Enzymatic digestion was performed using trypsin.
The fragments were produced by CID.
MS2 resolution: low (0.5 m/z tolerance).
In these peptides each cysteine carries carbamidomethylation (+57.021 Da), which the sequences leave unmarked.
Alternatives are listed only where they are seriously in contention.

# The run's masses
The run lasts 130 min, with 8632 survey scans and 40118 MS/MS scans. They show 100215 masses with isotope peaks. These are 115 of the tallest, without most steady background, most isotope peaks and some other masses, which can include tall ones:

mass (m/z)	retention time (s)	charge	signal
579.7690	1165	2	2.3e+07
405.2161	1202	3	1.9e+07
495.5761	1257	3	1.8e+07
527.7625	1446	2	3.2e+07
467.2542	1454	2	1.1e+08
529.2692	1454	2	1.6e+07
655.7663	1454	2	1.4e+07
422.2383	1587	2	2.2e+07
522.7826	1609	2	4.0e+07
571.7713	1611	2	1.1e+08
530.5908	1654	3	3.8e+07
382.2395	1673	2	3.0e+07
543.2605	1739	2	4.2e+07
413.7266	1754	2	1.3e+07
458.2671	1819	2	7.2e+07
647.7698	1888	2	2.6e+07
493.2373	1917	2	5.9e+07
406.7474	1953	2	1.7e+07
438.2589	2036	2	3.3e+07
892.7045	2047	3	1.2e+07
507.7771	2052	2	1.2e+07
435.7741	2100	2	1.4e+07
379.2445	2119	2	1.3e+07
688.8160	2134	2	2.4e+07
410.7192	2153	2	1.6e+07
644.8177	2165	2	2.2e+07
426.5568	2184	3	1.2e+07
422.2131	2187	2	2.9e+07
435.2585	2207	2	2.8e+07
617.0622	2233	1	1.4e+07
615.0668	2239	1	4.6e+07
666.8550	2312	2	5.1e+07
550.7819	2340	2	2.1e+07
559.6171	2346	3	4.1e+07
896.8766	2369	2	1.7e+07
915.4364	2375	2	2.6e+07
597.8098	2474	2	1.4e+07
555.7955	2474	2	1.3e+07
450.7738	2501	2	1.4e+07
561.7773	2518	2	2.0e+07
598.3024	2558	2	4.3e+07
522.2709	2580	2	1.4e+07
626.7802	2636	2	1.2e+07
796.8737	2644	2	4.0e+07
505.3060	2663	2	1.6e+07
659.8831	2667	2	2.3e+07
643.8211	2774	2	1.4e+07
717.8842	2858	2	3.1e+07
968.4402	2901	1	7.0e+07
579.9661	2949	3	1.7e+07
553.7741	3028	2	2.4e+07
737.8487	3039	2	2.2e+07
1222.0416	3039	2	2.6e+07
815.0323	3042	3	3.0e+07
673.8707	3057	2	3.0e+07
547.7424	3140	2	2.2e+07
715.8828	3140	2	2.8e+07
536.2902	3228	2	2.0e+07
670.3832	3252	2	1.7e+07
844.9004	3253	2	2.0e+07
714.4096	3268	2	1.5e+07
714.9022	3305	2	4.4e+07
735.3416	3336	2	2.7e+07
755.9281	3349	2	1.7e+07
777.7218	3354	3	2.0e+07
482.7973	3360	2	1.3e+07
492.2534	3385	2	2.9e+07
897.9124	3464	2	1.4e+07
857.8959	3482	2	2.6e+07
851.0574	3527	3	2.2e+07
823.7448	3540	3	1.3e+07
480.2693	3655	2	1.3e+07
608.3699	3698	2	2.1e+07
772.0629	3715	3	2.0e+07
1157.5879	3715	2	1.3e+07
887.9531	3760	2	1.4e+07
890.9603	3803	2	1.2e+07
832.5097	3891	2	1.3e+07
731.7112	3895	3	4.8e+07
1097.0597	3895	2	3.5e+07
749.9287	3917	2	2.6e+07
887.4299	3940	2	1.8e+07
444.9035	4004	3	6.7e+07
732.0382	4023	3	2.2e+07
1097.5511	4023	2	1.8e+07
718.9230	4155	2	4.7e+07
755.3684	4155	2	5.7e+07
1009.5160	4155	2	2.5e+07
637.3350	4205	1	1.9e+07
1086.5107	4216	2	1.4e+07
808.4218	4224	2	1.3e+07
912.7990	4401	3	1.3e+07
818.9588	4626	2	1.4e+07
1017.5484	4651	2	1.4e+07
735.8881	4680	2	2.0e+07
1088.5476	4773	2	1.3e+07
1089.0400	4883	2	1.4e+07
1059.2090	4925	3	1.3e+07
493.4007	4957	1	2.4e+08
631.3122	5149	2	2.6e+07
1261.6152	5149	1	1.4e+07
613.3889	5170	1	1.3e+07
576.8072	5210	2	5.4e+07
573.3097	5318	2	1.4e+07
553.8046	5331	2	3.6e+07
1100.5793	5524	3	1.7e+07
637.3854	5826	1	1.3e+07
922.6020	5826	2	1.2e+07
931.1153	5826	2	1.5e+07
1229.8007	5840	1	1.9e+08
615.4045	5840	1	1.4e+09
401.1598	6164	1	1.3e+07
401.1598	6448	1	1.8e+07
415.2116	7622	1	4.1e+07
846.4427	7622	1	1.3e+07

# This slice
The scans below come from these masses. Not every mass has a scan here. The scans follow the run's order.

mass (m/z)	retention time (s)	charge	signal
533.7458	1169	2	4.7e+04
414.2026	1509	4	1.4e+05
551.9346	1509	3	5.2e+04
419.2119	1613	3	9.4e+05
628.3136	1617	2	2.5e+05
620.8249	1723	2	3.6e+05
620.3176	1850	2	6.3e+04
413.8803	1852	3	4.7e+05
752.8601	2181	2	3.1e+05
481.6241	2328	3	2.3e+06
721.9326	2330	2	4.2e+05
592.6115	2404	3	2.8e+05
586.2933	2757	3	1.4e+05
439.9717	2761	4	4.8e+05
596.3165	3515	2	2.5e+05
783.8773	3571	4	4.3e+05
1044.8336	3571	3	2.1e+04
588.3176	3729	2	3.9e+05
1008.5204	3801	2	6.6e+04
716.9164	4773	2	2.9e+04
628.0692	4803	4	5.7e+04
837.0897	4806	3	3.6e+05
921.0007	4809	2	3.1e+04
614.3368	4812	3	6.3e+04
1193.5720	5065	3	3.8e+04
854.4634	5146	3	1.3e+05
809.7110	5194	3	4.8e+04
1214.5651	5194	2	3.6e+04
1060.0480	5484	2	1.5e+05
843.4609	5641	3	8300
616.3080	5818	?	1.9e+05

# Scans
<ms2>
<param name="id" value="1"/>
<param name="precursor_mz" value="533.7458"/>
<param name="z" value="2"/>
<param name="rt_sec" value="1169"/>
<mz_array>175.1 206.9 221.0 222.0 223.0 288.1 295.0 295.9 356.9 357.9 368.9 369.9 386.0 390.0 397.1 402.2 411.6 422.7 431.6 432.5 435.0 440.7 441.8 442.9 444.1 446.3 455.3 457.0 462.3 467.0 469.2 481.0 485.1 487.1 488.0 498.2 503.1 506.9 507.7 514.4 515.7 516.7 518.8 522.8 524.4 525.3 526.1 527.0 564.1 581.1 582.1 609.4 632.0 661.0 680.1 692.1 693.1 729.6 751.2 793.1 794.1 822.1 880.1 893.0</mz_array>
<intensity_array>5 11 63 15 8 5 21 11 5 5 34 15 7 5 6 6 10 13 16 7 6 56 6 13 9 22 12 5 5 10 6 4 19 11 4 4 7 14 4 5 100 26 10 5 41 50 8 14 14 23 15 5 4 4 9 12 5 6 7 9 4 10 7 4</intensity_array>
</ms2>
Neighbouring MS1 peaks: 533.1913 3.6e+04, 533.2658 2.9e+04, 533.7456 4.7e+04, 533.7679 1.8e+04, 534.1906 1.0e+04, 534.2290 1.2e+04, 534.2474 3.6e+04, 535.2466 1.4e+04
First choice: DASTQEM[+15.9949]LR (confidence 99%)
Fragment ions: 175.1 [y1+], 288.1 [y2+], 440.7 [y7++], 485.1 [b5-H2O+], 503.1 [b5+], 524.4 [parent-H2O++], 564.1 [y4+]

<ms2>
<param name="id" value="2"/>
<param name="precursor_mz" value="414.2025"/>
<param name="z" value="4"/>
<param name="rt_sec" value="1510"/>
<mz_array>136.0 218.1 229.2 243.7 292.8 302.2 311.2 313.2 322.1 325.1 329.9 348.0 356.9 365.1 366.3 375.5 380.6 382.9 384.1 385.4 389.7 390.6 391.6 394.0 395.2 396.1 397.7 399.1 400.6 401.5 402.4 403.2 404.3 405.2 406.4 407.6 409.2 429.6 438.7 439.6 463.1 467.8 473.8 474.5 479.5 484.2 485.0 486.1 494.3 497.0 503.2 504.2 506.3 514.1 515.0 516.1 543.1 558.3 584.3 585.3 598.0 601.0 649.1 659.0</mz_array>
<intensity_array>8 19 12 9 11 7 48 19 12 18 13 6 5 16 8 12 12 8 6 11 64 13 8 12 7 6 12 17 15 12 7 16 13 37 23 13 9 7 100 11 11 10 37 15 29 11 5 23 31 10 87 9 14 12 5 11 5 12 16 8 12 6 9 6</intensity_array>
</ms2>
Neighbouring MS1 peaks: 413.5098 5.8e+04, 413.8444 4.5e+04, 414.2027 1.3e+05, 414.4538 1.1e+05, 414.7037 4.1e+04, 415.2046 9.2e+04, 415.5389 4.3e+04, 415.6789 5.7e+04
First choice: LRSEYEFGHTTDAK (confidence 99%)
Fragment ions: 136.0 [immonium Y], 218.1 [y2+], 365.1 [y7++], 389.7 [b6++], 438.7 [y8++], 503.2 [y9++]

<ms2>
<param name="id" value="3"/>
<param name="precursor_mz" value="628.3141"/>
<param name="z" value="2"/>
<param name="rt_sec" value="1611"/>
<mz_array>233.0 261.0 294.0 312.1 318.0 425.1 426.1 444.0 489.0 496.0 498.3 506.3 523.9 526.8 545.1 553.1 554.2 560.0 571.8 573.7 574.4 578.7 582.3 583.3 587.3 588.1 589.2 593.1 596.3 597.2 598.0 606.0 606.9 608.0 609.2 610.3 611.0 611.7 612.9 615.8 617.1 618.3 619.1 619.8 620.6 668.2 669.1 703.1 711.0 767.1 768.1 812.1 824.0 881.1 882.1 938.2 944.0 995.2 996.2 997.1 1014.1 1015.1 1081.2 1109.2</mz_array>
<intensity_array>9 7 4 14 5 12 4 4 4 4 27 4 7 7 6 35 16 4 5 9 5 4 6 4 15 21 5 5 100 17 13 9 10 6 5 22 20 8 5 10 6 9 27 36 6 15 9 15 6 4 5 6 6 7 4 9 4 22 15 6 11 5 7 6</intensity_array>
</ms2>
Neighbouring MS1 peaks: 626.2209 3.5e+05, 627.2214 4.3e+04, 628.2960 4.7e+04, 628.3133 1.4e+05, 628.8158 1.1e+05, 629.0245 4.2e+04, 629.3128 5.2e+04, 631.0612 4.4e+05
First choice: M[+15.9949]LGGGGVDGAIHR (confidence 99%)
Fragment ions: 233.0 [a2+], 261.0 [b2+], 294.0 [y2-H2O+], 312.1 [y2+], 318.0 [b3+], 425.1 [y3+], 426.1 [y3+ isotope], 489.0 [b6+], 496.0 [y4+], 498.3 [y11++], 553.1 [y5+], 554.2 [y5+ isotope], 588.1 [b7+], 589.2 [b7+ isotope], 619.1 [parent-H2O++], 668.2 [y6+], 669.1 [y6+ isotope], 703.1 [b8+], 938.2 [y10+], 995.2 [y11+], 996.2 [y11+ isotope], 1081.2 [b12+]

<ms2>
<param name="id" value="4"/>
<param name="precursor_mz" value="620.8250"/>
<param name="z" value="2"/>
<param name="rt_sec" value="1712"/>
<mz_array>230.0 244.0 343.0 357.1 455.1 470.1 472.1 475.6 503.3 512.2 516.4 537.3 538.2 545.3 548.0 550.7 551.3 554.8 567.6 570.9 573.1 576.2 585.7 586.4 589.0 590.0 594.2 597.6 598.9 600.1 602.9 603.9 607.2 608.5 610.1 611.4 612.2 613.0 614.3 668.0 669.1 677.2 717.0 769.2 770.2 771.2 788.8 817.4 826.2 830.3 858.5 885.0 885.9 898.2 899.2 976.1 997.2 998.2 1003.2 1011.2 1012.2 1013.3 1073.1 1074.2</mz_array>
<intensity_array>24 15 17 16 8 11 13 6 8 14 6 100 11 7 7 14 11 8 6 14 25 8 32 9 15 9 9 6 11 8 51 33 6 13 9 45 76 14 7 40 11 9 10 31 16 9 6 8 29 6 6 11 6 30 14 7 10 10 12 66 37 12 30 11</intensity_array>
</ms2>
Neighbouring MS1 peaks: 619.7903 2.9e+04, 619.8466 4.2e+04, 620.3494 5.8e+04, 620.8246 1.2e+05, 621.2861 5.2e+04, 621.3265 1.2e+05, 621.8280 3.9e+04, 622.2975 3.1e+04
First choice: TQLETPTPEPK (confidence 99%)
Fragment ions: 230.0 [b2+], 244.0 [y2+], 343.0 [b3+], 455.1 [b4-NH3+], 470.1 [y4+], 472.1 [b4+], 573.1 [b5+], 611.4 [parent-H2O++], 668.0 [y6+], 669.1 [y6+ isotope], 769.2 [y7+], 770.2 [y7+ isotope], 898.2 [y8+], 899.2 [y8+ isotope], 997.2 [b9+], 1011.2 [y9+], 1012.2 [y9+ isotope]

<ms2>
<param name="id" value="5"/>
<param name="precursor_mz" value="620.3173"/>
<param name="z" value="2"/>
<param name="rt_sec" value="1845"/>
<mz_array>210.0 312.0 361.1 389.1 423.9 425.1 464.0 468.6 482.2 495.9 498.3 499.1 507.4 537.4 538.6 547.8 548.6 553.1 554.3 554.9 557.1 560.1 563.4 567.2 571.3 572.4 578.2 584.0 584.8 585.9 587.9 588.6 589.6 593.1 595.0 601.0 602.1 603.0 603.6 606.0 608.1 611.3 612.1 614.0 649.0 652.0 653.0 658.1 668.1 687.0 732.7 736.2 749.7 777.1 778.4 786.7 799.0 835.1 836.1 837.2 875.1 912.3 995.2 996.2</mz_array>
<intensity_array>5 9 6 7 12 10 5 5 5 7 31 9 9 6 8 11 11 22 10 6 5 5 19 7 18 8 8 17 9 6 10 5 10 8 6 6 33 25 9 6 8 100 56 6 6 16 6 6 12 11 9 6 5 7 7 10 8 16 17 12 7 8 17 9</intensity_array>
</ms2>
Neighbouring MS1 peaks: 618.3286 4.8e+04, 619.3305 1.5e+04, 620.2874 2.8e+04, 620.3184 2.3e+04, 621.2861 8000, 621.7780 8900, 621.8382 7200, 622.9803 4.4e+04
Compared with scan 3, this peptide measures about 15.99 Da lighter. Shared peaks include that scan's y2+, y3+, y4+, y5+, y6+, y11+ and y11++. Moved by the same mass: that scan's b8+ to 687.0.
First choice: MLGGGGVDGAIHR (confidence 99%)
Fragment ions: 312.0 [y2+], 425.1 [y3+], 495.9 [y4+], 498.3 [y11++], 553.1 [y5+], 554.3 [y5+ isotope], 611.3 [parent-H2O++], 668.1 [y6+], 687.0 [b8+], 995.2 [y11+], 996.2 [y11+ isotope]

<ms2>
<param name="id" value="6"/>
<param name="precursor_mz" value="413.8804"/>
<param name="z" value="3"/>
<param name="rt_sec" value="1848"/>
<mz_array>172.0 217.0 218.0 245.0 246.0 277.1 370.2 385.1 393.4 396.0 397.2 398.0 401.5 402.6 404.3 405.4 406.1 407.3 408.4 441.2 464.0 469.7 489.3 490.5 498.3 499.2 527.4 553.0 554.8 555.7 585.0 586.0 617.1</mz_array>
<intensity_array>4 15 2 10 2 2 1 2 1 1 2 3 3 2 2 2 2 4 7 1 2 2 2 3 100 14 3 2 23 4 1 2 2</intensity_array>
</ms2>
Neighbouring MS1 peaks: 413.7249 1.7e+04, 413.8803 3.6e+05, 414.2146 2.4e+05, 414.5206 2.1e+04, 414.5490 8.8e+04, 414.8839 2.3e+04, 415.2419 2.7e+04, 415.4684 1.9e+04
First choice: MLGGGGVDGAIHR (confidence 90%)
Fragment ions: 217.0 [a2+], 245.0 [b2+], 407.3 [y3-H2O+], 469.7 [y10++], 498.3 [y11++], 554.8 [y12++]

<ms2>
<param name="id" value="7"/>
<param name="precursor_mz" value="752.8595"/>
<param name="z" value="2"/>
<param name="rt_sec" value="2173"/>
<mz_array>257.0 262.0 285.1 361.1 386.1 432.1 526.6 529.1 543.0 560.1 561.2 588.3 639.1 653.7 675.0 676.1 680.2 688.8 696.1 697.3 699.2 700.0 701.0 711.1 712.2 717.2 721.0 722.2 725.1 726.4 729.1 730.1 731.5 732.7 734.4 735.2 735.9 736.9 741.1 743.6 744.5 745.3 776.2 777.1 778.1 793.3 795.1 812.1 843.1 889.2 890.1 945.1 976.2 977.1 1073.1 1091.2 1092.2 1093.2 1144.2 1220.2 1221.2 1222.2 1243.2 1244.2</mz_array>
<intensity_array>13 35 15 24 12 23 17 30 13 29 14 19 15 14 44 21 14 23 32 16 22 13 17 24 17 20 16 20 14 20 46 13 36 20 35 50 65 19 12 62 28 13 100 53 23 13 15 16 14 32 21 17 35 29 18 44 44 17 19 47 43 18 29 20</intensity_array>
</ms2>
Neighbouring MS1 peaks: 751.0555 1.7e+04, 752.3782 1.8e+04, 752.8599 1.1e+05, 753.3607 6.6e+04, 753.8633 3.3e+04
First choice: AGGVEDSLTDQAVDK (confidence 99%)
Fragment ions: 257.0 [a4+], 262.0 [y2+], 285.1 [b4+], 361.1 [y3+], 432.1 [y4+], 529.1 [b6+], 543.0 [y5-NH3+], 560.1 [y5+], 561.2 [y5+ isotope], 675.0 [y6+], 676.1 [y6+ isotope], 688.8 [y13++], 711.1 [b8-H2O+], 717.2 [y14++], 729.1 [b8+], 730.1 [b8+ isotope], 743.6 [parent-H2O++], 776.2 [y7+], 777.1 [y7+ isotope], 812.1 [b9-H2O+], 889.2 [y8+], 890.1 [y8+ isotope], 945.1 [b10+], 976.2 [y9+], 1091.2 [y10+], 1144.2 [b12+], 1220.2 [y11+], 1221.2 [y11+ isotope], 1243.2 [b13+], 1244.2 [b13+ isotope]

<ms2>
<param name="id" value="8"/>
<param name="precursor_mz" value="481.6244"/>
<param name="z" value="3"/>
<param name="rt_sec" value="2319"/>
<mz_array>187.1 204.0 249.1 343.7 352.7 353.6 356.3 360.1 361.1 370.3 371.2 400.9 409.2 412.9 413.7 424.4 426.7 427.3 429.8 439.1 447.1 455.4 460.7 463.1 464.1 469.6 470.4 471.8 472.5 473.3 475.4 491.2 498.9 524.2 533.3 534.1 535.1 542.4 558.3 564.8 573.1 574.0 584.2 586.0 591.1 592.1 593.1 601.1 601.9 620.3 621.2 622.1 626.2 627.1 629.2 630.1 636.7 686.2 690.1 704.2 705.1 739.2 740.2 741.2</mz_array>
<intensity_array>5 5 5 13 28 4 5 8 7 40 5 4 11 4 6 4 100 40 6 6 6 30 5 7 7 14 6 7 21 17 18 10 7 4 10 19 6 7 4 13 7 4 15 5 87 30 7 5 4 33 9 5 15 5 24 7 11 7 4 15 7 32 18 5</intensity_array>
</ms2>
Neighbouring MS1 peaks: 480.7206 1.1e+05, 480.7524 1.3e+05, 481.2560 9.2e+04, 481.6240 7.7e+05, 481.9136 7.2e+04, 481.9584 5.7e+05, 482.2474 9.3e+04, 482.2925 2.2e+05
First choice: SIKPTVLIGSSGVGK (confidence 99%)
Fragment ions: 204.0 [y2+], 343.7 [y8-H2O++], 352.7 [y8++], 360.1 [y4+], 370.3 [b7++], 409.2 [y9++], 426.7 [b8++], 447.1 [y5+], 455.4 [b9++], 533.3 [b11-H2O++], 534.1 [y6+], 535.1 [y6+ isotope], 591.1 [y7+], 592.1 [y7+ isotope], 620.3 [b13++], 626.2 [b6+], 627.1 [b6+ isotope], 704.2 [y8+], 705.1 [y8+ isotope], 739.2 [b7+], 740.2 [b7+ isotope]

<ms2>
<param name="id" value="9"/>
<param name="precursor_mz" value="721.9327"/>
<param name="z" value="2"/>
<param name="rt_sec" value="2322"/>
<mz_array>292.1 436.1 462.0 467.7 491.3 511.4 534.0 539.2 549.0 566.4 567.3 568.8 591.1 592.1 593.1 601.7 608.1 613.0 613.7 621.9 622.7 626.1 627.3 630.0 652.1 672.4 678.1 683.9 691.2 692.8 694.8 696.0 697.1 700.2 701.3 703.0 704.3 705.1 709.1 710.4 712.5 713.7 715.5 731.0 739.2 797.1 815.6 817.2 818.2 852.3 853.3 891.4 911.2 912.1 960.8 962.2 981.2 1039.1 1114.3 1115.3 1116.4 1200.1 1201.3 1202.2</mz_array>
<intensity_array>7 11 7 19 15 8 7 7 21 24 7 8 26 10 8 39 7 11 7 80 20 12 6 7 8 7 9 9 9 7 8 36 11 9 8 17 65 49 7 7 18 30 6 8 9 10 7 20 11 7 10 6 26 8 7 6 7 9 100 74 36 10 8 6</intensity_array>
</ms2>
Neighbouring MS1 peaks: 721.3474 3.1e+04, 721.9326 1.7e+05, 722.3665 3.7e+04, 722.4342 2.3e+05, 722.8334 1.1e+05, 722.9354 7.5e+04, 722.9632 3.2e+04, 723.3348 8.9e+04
Same neutral mass as scan 8, in a different charge state and at about the same time. Recurring here: scan 8's b6+, b7+, y6+, y7+ and y8+.
First choice: SIKPTVLIGSSGVGK (confidence 99%)
Fragment ions: 534.0 [y6+], 591.1 [y7+], 592.1 [y7+ isotope], 608.1 [b6-H2O+], 621.9 [y13++], 626.1 [b6+], 627.3 [b6+ isotope], 704.3 [y8+], 712.5 [parent-H2O++], 713.7 [parent-NH3++], 739.2 [b7+], 817.2 [y9+], 818.2 [y9+ isotope], 852.3 [b8+], 891.4 [b9-H2O+], 1114.3 [y12+], 1115.3 [y12+ isotope]

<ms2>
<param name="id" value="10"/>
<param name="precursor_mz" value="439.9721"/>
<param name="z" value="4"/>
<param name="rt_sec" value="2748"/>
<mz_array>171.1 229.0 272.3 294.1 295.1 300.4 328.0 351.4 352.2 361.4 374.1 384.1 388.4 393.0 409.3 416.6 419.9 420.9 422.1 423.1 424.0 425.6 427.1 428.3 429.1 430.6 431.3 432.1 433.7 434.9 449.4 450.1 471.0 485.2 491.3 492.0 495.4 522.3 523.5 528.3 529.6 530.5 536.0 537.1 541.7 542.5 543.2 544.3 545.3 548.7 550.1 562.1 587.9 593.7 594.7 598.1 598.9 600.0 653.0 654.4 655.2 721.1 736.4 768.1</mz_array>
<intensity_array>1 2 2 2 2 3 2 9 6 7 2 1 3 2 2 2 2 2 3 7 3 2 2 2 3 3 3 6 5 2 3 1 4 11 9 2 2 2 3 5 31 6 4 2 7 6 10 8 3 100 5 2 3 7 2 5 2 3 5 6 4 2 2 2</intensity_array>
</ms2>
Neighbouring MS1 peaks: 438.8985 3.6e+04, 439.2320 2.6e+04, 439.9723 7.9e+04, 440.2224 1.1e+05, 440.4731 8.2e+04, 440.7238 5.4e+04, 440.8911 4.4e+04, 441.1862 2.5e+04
First choice: LGDYLIHQDDHVFGK (confidence 95%)
Fragment ions: 351.4 [y3+], 485.2 [y12-H2O+++], 491.3 [y12+++], 529.6 [y13+++], 548.7 [y14+++], 736.4 [y12++]

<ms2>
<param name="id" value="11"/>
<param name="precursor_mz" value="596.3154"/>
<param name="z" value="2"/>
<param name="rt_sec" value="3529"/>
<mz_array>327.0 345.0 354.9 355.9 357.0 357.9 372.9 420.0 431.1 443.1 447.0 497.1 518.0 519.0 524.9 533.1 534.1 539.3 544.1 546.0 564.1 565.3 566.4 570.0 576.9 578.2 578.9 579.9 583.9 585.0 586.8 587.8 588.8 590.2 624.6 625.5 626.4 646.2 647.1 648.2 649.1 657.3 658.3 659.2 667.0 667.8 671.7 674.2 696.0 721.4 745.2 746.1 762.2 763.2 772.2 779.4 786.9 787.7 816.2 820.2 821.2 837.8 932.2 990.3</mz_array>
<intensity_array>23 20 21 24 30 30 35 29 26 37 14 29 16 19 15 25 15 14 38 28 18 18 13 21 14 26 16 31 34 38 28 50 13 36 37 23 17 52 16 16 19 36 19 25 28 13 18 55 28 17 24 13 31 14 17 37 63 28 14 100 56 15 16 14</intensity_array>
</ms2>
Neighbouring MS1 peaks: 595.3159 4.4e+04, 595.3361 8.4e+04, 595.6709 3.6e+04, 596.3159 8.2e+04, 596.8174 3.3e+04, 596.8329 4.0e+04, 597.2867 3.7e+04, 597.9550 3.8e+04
First choice: M[+15.9949]LDAVLINMR (confidence 65%) or M[+15.9949]LDAVLLNMR (confidence 25%)
Fragment ions for the first candidate: 357.9 [b3-H2O+], 372.9 [y6++], 420.0 [y3+], 447.0 [b4+], 533.1 [y4+], 546.0 [b5+], 646.2 [y5+], 647.1 [y5+ isotope], 659.2 [b6+], 745.2 [y6+], 746.1 [y6+ isotope], 772.2 [b7+], 816.2 [y7+]

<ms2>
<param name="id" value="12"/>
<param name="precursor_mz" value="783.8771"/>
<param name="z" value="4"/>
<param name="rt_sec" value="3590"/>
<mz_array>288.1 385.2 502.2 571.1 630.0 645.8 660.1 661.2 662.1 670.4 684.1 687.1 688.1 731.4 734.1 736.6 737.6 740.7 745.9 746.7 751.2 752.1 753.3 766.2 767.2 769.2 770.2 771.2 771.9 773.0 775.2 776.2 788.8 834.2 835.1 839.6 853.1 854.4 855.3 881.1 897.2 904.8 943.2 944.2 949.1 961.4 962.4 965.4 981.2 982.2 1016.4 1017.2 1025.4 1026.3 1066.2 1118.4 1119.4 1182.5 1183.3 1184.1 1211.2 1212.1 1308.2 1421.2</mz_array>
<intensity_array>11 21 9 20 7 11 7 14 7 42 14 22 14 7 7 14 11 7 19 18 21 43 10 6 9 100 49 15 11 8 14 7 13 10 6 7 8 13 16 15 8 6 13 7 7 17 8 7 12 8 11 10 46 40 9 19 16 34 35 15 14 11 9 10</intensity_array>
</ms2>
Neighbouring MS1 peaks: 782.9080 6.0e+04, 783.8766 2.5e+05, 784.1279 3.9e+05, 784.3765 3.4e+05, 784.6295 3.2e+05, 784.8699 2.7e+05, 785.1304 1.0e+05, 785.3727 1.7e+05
First choice: WM[+15.9949]TPQPPKPSCHDVMIGAWQPTPADIR (confidence 85%)
Fragment ions: 288.1 [y2+], 571.1 [y5+], 660.1 [b5+], 684.1 [b18+++], 745.9 [b19+++], 751.2 [y7-H2O+], 769.2 [y7+], 770.2 [y7+ isotope], 788.8 [b20+++], 839.6 [b14++], 897.2 [y8+], 904.8 [b15++], 949.1 [b25+++], 961.4 [b16++], 965.4 [b8-NH3+], 1016.4 [b18-H2O++], 1025.4 [b18++], 1118.4 [b19++], 1182.5 [b20++]

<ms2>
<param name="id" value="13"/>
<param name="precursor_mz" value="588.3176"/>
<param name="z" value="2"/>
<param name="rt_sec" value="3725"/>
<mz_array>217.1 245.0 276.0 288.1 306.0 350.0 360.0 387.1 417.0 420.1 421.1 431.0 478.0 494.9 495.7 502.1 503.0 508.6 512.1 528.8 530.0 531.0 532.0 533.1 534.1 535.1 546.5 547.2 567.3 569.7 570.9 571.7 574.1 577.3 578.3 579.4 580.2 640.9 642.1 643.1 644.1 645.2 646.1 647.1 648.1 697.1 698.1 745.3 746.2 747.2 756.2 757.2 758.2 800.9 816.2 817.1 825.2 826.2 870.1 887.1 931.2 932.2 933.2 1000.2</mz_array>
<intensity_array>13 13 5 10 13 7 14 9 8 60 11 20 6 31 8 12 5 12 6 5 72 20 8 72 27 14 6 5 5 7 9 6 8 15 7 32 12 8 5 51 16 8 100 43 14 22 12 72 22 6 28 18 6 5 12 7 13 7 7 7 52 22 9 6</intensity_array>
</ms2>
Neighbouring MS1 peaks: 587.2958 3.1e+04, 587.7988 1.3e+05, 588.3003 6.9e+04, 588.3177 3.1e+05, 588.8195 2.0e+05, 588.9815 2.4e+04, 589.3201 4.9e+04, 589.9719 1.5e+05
First choice: MLDAVLINMR (confidence 65%) or MLDAVLLNMR (confidence 30%)
Fragment ions for the first candidate: 217.1 [a2+], 245.0 [b2+], 288.1 [y2-H2O+], 306.0 [y2+], 360.0 [b3+], 420.1 [y3+], 421.1 [y3+ isotope], 431.0 [b4+], 502.1 [a5+], 512.1 [b5-H2O+], 530.0 [b5+], 531.0 [b5+ isotope], 533.1 [y4+], 534.1 [y4+ isotope], 579.4 [parent-H2O++], 643.1 [b6+], 644.1 [b6+ isotope], 646.1 [y5+], 647.1 [y5+ isotope], 745.3 [y6+], 746.2 [y6+ isotope], 756.2 [b7+], 757.2 [b7+ isotope], 816.2 [y7+], 817.1 [y7+ isotope], 931.2 [y8+], 932.2 [y8+ isotope]

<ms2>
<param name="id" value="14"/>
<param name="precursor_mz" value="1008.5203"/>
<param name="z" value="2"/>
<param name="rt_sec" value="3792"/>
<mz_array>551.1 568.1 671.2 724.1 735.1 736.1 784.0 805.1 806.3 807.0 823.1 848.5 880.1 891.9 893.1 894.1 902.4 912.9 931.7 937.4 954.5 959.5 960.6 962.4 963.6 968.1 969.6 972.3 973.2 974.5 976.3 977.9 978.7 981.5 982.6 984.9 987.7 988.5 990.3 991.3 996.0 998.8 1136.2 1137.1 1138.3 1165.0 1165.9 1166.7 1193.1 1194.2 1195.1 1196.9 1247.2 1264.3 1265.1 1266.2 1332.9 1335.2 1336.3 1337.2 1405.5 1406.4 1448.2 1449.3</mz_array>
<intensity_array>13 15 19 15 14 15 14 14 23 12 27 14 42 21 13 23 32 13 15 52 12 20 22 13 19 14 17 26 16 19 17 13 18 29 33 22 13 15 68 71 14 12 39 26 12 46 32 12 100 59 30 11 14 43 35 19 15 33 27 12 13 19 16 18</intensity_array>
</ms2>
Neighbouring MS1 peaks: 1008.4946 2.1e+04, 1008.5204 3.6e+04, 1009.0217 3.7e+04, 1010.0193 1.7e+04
First choice: IVGANILAAGPFSGGSM[+15.9949]NPAR (confidence 60%)
Fragment ions: 568.1 [b6+], 724.1 [a8+], 735.1 [b8-NH3+], 805.1 [y8+], 823.1 [b9+], 880.1 [b10+], 891.9 [y9+], 893.1 [y9+ isotope], 902.4 [y19++], 1136.2 [y11+], 1137.1 [y11+ isotope], 1193.1 [y12+], 1194.2 [y12+ isotope], 1247.2 [y13-NH3+], 1264.3 [y13+], 1265.1 [y13+ isotope], 1335.2 [y14+], 1336.3 [y14+ isotope]

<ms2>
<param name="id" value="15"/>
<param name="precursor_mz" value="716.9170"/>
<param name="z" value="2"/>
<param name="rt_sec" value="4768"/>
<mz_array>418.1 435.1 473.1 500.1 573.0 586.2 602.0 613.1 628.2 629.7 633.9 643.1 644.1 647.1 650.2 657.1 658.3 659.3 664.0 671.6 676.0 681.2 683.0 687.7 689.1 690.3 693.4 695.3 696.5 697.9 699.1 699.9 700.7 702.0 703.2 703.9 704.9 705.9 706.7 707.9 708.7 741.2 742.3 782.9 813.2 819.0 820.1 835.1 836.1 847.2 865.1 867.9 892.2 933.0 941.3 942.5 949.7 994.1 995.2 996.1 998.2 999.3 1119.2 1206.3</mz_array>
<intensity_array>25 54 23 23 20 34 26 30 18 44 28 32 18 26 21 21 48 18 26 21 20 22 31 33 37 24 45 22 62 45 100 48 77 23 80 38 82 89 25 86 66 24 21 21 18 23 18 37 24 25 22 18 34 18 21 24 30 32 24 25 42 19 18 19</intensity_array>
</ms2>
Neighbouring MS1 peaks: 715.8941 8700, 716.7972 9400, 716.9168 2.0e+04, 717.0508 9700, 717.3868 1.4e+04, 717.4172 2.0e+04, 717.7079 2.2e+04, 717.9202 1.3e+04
First choice: IILVFAEVICAGK (confidence 90%)
Fragment ions: 435.1 [y4+], 586.2 [b5+], 647.1 [y6+], 657.1 [b6+], 707.9 [parent-H2O++], 847.2 [y8+], 994.1 [y9+], 995.2 [y9+ isotope], 998.2 [b9+], 999.3 [b9+ isotope], 1206.3 [y11+]

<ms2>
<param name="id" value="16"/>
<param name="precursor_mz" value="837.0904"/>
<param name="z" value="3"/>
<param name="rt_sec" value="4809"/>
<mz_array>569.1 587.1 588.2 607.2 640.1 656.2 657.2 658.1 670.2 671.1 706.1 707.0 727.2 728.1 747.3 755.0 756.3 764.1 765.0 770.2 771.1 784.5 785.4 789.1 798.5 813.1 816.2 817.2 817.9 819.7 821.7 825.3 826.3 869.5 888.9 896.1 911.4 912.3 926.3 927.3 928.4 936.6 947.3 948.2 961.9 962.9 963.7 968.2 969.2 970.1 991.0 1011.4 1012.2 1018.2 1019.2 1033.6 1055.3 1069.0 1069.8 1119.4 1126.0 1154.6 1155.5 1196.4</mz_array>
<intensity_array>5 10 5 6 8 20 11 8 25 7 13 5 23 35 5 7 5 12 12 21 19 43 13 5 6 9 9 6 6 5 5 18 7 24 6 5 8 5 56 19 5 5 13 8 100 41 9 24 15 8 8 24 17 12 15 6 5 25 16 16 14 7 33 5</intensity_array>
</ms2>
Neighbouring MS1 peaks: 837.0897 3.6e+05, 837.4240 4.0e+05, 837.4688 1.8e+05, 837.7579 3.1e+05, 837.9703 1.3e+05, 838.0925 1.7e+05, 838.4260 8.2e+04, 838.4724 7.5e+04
First choice: AEATDVANAVLDGSDAILLGAETHR (confidence 90%)
Fragment ions: 670.2 [y6+ or y13++], 728.1 [y14++], 784.5 [y15++], 869.5 [y17++], 926.3 [y18++], 961.9 [y19++], 1069.0 [y21++], 1119.4 [y22++], 1155.5 [y23++]

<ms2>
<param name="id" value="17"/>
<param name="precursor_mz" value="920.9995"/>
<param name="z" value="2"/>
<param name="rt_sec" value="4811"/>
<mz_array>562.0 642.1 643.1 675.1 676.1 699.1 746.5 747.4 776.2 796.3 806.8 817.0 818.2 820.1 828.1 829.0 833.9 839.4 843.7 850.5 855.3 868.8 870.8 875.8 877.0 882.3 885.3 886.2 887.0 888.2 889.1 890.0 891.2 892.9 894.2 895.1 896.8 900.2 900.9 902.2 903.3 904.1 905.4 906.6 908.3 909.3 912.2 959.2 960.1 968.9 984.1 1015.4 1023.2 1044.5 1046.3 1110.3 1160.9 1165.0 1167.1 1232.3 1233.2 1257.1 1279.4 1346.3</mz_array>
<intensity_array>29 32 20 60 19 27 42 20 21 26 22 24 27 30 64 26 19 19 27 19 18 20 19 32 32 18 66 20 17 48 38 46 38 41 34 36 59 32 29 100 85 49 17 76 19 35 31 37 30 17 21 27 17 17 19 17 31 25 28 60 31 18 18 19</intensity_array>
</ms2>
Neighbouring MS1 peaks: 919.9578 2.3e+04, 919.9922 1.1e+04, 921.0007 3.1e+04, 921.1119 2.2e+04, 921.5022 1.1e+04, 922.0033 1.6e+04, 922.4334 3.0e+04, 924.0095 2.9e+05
First choice: IPATLIADSAAAALMQAGR (confidence 90%)
Fragment ions: 562.0 [y5+], 675.1 [y6+], 676.1 [y6+ isotope], 817.0 [y8+], 882.3 [b9+], 888.2 [y9+], 959.2 [y10+], 1046.3 [y11+], 1232.3 [y13+], 1233.2 [y13+ isotope], 1279.4 [b14+]

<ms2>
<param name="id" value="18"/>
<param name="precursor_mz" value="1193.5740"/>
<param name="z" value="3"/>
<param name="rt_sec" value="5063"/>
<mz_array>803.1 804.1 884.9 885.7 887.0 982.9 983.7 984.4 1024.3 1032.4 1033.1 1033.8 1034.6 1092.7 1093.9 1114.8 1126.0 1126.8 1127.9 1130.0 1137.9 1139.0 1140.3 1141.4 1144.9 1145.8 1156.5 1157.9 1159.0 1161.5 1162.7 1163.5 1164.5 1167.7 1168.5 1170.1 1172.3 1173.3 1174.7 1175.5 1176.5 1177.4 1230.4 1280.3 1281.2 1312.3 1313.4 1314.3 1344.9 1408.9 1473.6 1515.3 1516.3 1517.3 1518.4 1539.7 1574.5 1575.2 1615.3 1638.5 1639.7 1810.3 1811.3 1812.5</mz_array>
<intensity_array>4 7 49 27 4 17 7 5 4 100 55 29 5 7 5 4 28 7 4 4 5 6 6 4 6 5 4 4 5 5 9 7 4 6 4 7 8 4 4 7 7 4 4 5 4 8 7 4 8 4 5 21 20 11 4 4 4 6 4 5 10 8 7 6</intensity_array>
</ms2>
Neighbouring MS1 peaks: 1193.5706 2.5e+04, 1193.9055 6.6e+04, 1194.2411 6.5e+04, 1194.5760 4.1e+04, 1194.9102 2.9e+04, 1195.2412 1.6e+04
First choice: KLSGDDVGELHYQYYPVVPAEVVEQEMAEVGGA (confidence 90%)
Fragment ions: 884.9 [b15++], 982.9 [b17++ or b26+++], 1032.4 [b18++], 1126.0 [b30+++], 1280.3 [b23++], 1344.9 [b24++], 1408.9 [b25++], 1539.7 [y28++]

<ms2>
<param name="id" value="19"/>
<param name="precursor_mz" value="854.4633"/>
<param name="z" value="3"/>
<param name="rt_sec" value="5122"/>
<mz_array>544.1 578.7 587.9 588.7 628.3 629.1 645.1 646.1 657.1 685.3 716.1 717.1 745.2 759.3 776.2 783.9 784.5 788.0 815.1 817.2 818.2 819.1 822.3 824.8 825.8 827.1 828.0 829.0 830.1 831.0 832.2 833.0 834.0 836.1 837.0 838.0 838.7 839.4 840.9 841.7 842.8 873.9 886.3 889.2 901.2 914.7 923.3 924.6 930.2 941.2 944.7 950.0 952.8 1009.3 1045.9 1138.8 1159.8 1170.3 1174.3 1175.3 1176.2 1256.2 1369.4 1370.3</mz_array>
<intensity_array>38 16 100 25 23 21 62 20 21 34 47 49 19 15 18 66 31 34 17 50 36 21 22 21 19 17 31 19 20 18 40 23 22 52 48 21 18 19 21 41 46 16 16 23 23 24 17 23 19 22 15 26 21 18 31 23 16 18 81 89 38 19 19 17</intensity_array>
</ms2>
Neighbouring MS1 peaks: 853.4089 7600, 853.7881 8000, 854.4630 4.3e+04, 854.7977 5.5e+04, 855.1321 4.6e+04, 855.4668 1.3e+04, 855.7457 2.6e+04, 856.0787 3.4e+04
First choice: IELSTLTQTSISLPFITATQDGPK (confidence 90%)
Fragment ions: 544.1 [y5+ or b5+], 645.1 [y6+], 646.1 [y6+ isotope], 657.1 [b6+], 685.3 [b13-H2O++], 716.1 [y7+], 788.0 [y15++], 817.2 [y8+], 838.7 [y16++], 886.3 [b8+], 923.3 [b17++], 930.2 [y9+], 950.0 [b18-H2O++], 952.8 [y18++], 1009.3 [y19++ or b19++], 1174.3 [y11+]

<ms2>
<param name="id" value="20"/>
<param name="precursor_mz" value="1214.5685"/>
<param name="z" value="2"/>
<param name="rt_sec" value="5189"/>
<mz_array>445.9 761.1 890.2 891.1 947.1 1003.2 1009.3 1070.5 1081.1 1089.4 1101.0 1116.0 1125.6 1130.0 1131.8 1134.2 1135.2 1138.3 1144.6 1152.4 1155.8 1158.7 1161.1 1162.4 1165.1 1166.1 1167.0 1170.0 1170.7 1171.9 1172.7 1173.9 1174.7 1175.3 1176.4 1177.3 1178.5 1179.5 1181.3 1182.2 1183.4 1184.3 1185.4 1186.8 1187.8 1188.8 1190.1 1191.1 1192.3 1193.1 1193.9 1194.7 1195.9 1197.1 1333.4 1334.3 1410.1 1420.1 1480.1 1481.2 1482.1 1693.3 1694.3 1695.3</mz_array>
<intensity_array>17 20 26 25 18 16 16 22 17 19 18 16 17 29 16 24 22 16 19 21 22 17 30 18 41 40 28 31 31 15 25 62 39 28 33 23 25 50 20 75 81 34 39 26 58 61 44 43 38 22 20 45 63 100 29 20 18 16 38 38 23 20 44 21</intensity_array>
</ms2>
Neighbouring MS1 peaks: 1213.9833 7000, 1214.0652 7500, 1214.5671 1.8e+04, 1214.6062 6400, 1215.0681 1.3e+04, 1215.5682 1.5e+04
First choice: NM[+15.9949]GTASGVNVFAQMIEEADGLEK isolated at M+1 (confidence 55%)
Fragment ions: 890.2 [y8+], 1333.4 [y12+], 1334.3 [y12+ isotope]

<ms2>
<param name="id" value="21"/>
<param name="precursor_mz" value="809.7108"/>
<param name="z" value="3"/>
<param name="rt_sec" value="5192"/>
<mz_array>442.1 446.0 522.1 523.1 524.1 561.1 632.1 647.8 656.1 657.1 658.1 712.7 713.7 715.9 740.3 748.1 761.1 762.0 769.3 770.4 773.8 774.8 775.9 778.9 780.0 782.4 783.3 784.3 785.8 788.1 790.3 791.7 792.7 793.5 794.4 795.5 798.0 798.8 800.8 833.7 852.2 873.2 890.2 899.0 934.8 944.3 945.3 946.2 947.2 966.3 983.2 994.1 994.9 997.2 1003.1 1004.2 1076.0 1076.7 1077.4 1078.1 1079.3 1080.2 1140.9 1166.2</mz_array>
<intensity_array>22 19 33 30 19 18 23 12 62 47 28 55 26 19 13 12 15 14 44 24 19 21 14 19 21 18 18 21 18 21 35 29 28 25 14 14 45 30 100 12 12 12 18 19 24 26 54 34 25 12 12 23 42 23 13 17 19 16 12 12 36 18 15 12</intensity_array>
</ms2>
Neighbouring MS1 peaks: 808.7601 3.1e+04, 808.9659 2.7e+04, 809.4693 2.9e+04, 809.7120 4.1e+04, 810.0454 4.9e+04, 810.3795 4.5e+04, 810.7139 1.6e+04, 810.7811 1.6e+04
First choice: NM[+15.9949]GTASGVNVFAQMIEEADGLEK (confidence 70%) or NMGTASGVNVFAQM[+15.9949]IEEADGLEK (confidence 20%)
Fragment ions for the first candidate: 632.1 [y11++ or y6+], 712.7 [b14++], 769.3 [b15++], 790.3 [y14++], 1076.7 [b21++]

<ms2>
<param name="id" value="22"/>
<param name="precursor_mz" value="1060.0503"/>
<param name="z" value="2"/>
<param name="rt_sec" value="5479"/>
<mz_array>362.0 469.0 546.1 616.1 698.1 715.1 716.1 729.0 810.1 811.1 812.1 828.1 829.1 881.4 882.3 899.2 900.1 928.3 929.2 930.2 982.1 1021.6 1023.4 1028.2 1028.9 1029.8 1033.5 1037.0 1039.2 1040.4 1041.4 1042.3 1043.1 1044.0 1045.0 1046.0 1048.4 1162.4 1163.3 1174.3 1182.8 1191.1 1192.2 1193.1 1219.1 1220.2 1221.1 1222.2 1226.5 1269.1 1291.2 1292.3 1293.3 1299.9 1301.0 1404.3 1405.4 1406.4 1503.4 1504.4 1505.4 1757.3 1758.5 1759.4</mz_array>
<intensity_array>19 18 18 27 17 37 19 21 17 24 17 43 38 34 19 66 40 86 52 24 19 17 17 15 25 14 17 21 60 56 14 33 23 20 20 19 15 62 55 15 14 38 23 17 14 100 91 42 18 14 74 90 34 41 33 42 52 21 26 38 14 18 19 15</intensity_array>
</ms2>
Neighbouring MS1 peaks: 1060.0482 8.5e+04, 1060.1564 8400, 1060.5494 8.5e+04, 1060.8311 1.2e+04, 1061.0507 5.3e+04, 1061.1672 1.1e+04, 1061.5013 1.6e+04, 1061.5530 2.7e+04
First choice: DWTNVVIAYEPVWAIGTGK (confidence 75%) or DWTNVVLAYEPVWAIGTGK (confidence 10%)
Fragment ions for the first candidate: 362.0 [y4+], 546.1 [y6+], 616.1 [b5+], 698.1 [b6-NH3+], 715.1 [b6+], 716.1 [b6+ isotope], 810.1 [b7-H2O+], 811.1 [b7-NH3+], 828.1 [b7+], 899.2 [b8+], 900.1 [b8+ isotope], 928.3 [y9+], 929.2 [y9+ isotope], 1174.3 [b10-NH3+], 1191.1 [b10+], 1192.2 [b10+ isotope], 1220.2 [y11+], 1221.1 [y11+ isotope], 1291.2 [y12+], 1404.3 [y13+], 1503.4 [y14+]

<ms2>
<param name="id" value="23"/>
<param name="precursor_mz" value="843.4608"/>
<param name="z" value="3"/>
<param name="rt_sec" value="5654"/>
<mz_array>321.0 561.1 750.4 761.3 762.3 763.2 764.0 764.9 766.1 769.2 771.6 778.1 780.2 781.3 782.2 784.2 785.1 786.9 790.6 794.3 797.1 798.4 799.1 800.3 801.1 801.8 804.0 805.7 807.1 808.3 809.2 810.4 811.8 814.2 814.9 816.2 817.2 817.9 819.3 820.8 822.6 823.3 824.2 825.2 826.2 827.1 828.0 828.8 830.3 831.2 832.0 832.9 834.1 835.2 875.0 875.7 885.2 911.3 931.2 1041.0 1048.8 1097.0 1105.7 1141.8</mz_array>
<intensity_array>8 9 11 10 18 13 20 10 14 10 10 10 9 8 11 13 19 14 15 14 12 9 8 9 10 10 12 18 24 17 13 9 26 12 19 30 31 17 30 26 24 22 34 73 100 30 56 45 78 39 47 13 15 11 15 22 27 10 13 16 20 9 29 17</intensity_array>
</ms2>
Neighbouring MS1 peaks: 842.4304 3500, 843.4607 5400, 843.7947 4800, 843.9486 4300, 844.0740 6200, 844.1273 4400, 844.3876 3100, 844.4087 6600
First choice: ASIGPETTALIM[+15.9949]GAGPIGLVTMLAAR isolated at M+1 (confidence 50%)
Fragment ions: 761.3 [y7+], 794.3 [y16++], 799.1 [b17++], 1141.8 [b24++ or y11+]

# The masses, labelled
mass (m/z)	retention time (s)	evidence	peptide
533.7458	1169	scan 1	DASTQEM[+15.9949]LR
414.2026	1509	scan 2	LRSEYEFGHTTDAK
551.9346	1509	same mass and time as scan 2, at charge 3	LRSEYEFGHTTDAK
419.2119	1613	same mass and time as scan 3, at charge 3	M[+15.9949]LGGGGVDGAIHR
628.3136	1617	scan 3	M[+15.9949]LGGGGVDGAIHR
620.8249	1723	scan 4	TQLETPTPEPK
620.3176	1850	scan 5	MLGGGGVDGAIHR
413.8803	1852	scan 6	MLGGGGVDGAIHR
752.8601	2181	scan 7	AGGVEDSLTDQAVDK
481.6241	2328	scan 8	SIKPTVLIGSSGVGK
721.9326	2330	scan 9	SIKPTVLIGSSGVGK
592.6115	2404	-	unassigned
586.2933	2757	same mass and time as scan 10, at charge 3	LGDYLIHQDDHVFGK
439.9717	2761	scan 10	LGDYLIHQDDHVFGK
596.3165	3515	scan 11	M[+15.9949]LDAVLINMR (I or L uncertain)
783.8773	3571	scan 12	WM[+15.9949]TPQPPKPSCHDVMIGAWQPTPADIR
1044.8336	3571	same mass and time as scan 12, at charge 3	WM[+15.9949]TPQPPKPSCHDVMIGAWQPTPADIR
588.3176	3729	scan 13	MLDAVLINMR (I or L uncertain)
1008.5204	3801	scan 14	IVGANILAAGPFSGGSM[+15.9949]NPAR (uncertain)
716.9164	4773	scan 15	IILVFAEVICAGK
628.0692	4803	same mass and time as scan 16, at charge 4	AEATDVANAVLDGSDAILLGAETHR
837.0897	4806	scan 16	AEATDVANAVLDGSDAILLGAETHR
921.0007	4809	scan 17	IPATLIADSAAAALMQAGR
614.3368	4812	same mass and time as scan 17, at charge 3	IPATLIADSAAAALMQAGR
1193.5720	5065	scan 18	KLSGDDVGELHYQYYPVVPAEVVEQEMAEVGGA
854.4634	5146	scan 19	IELSTLTQTSISLPFITATQDGPK
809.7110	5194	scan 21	NM[+15.9949]GTASGVNVFAQMIEEADGLEK (site uncertain)
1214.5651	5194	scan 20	NM[+15.9949]GTASGVNVFAQMIEEADGLEK isolated at M+1 (uncertain)
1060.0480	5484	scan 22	DWTNVVIAYEPVWAIGTGK (I or L uncertain)
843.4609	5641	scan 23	ASIGPETTALIM[+15.9949]GAGPIGLVTMLAAR isolated at M+1 (only a guess)
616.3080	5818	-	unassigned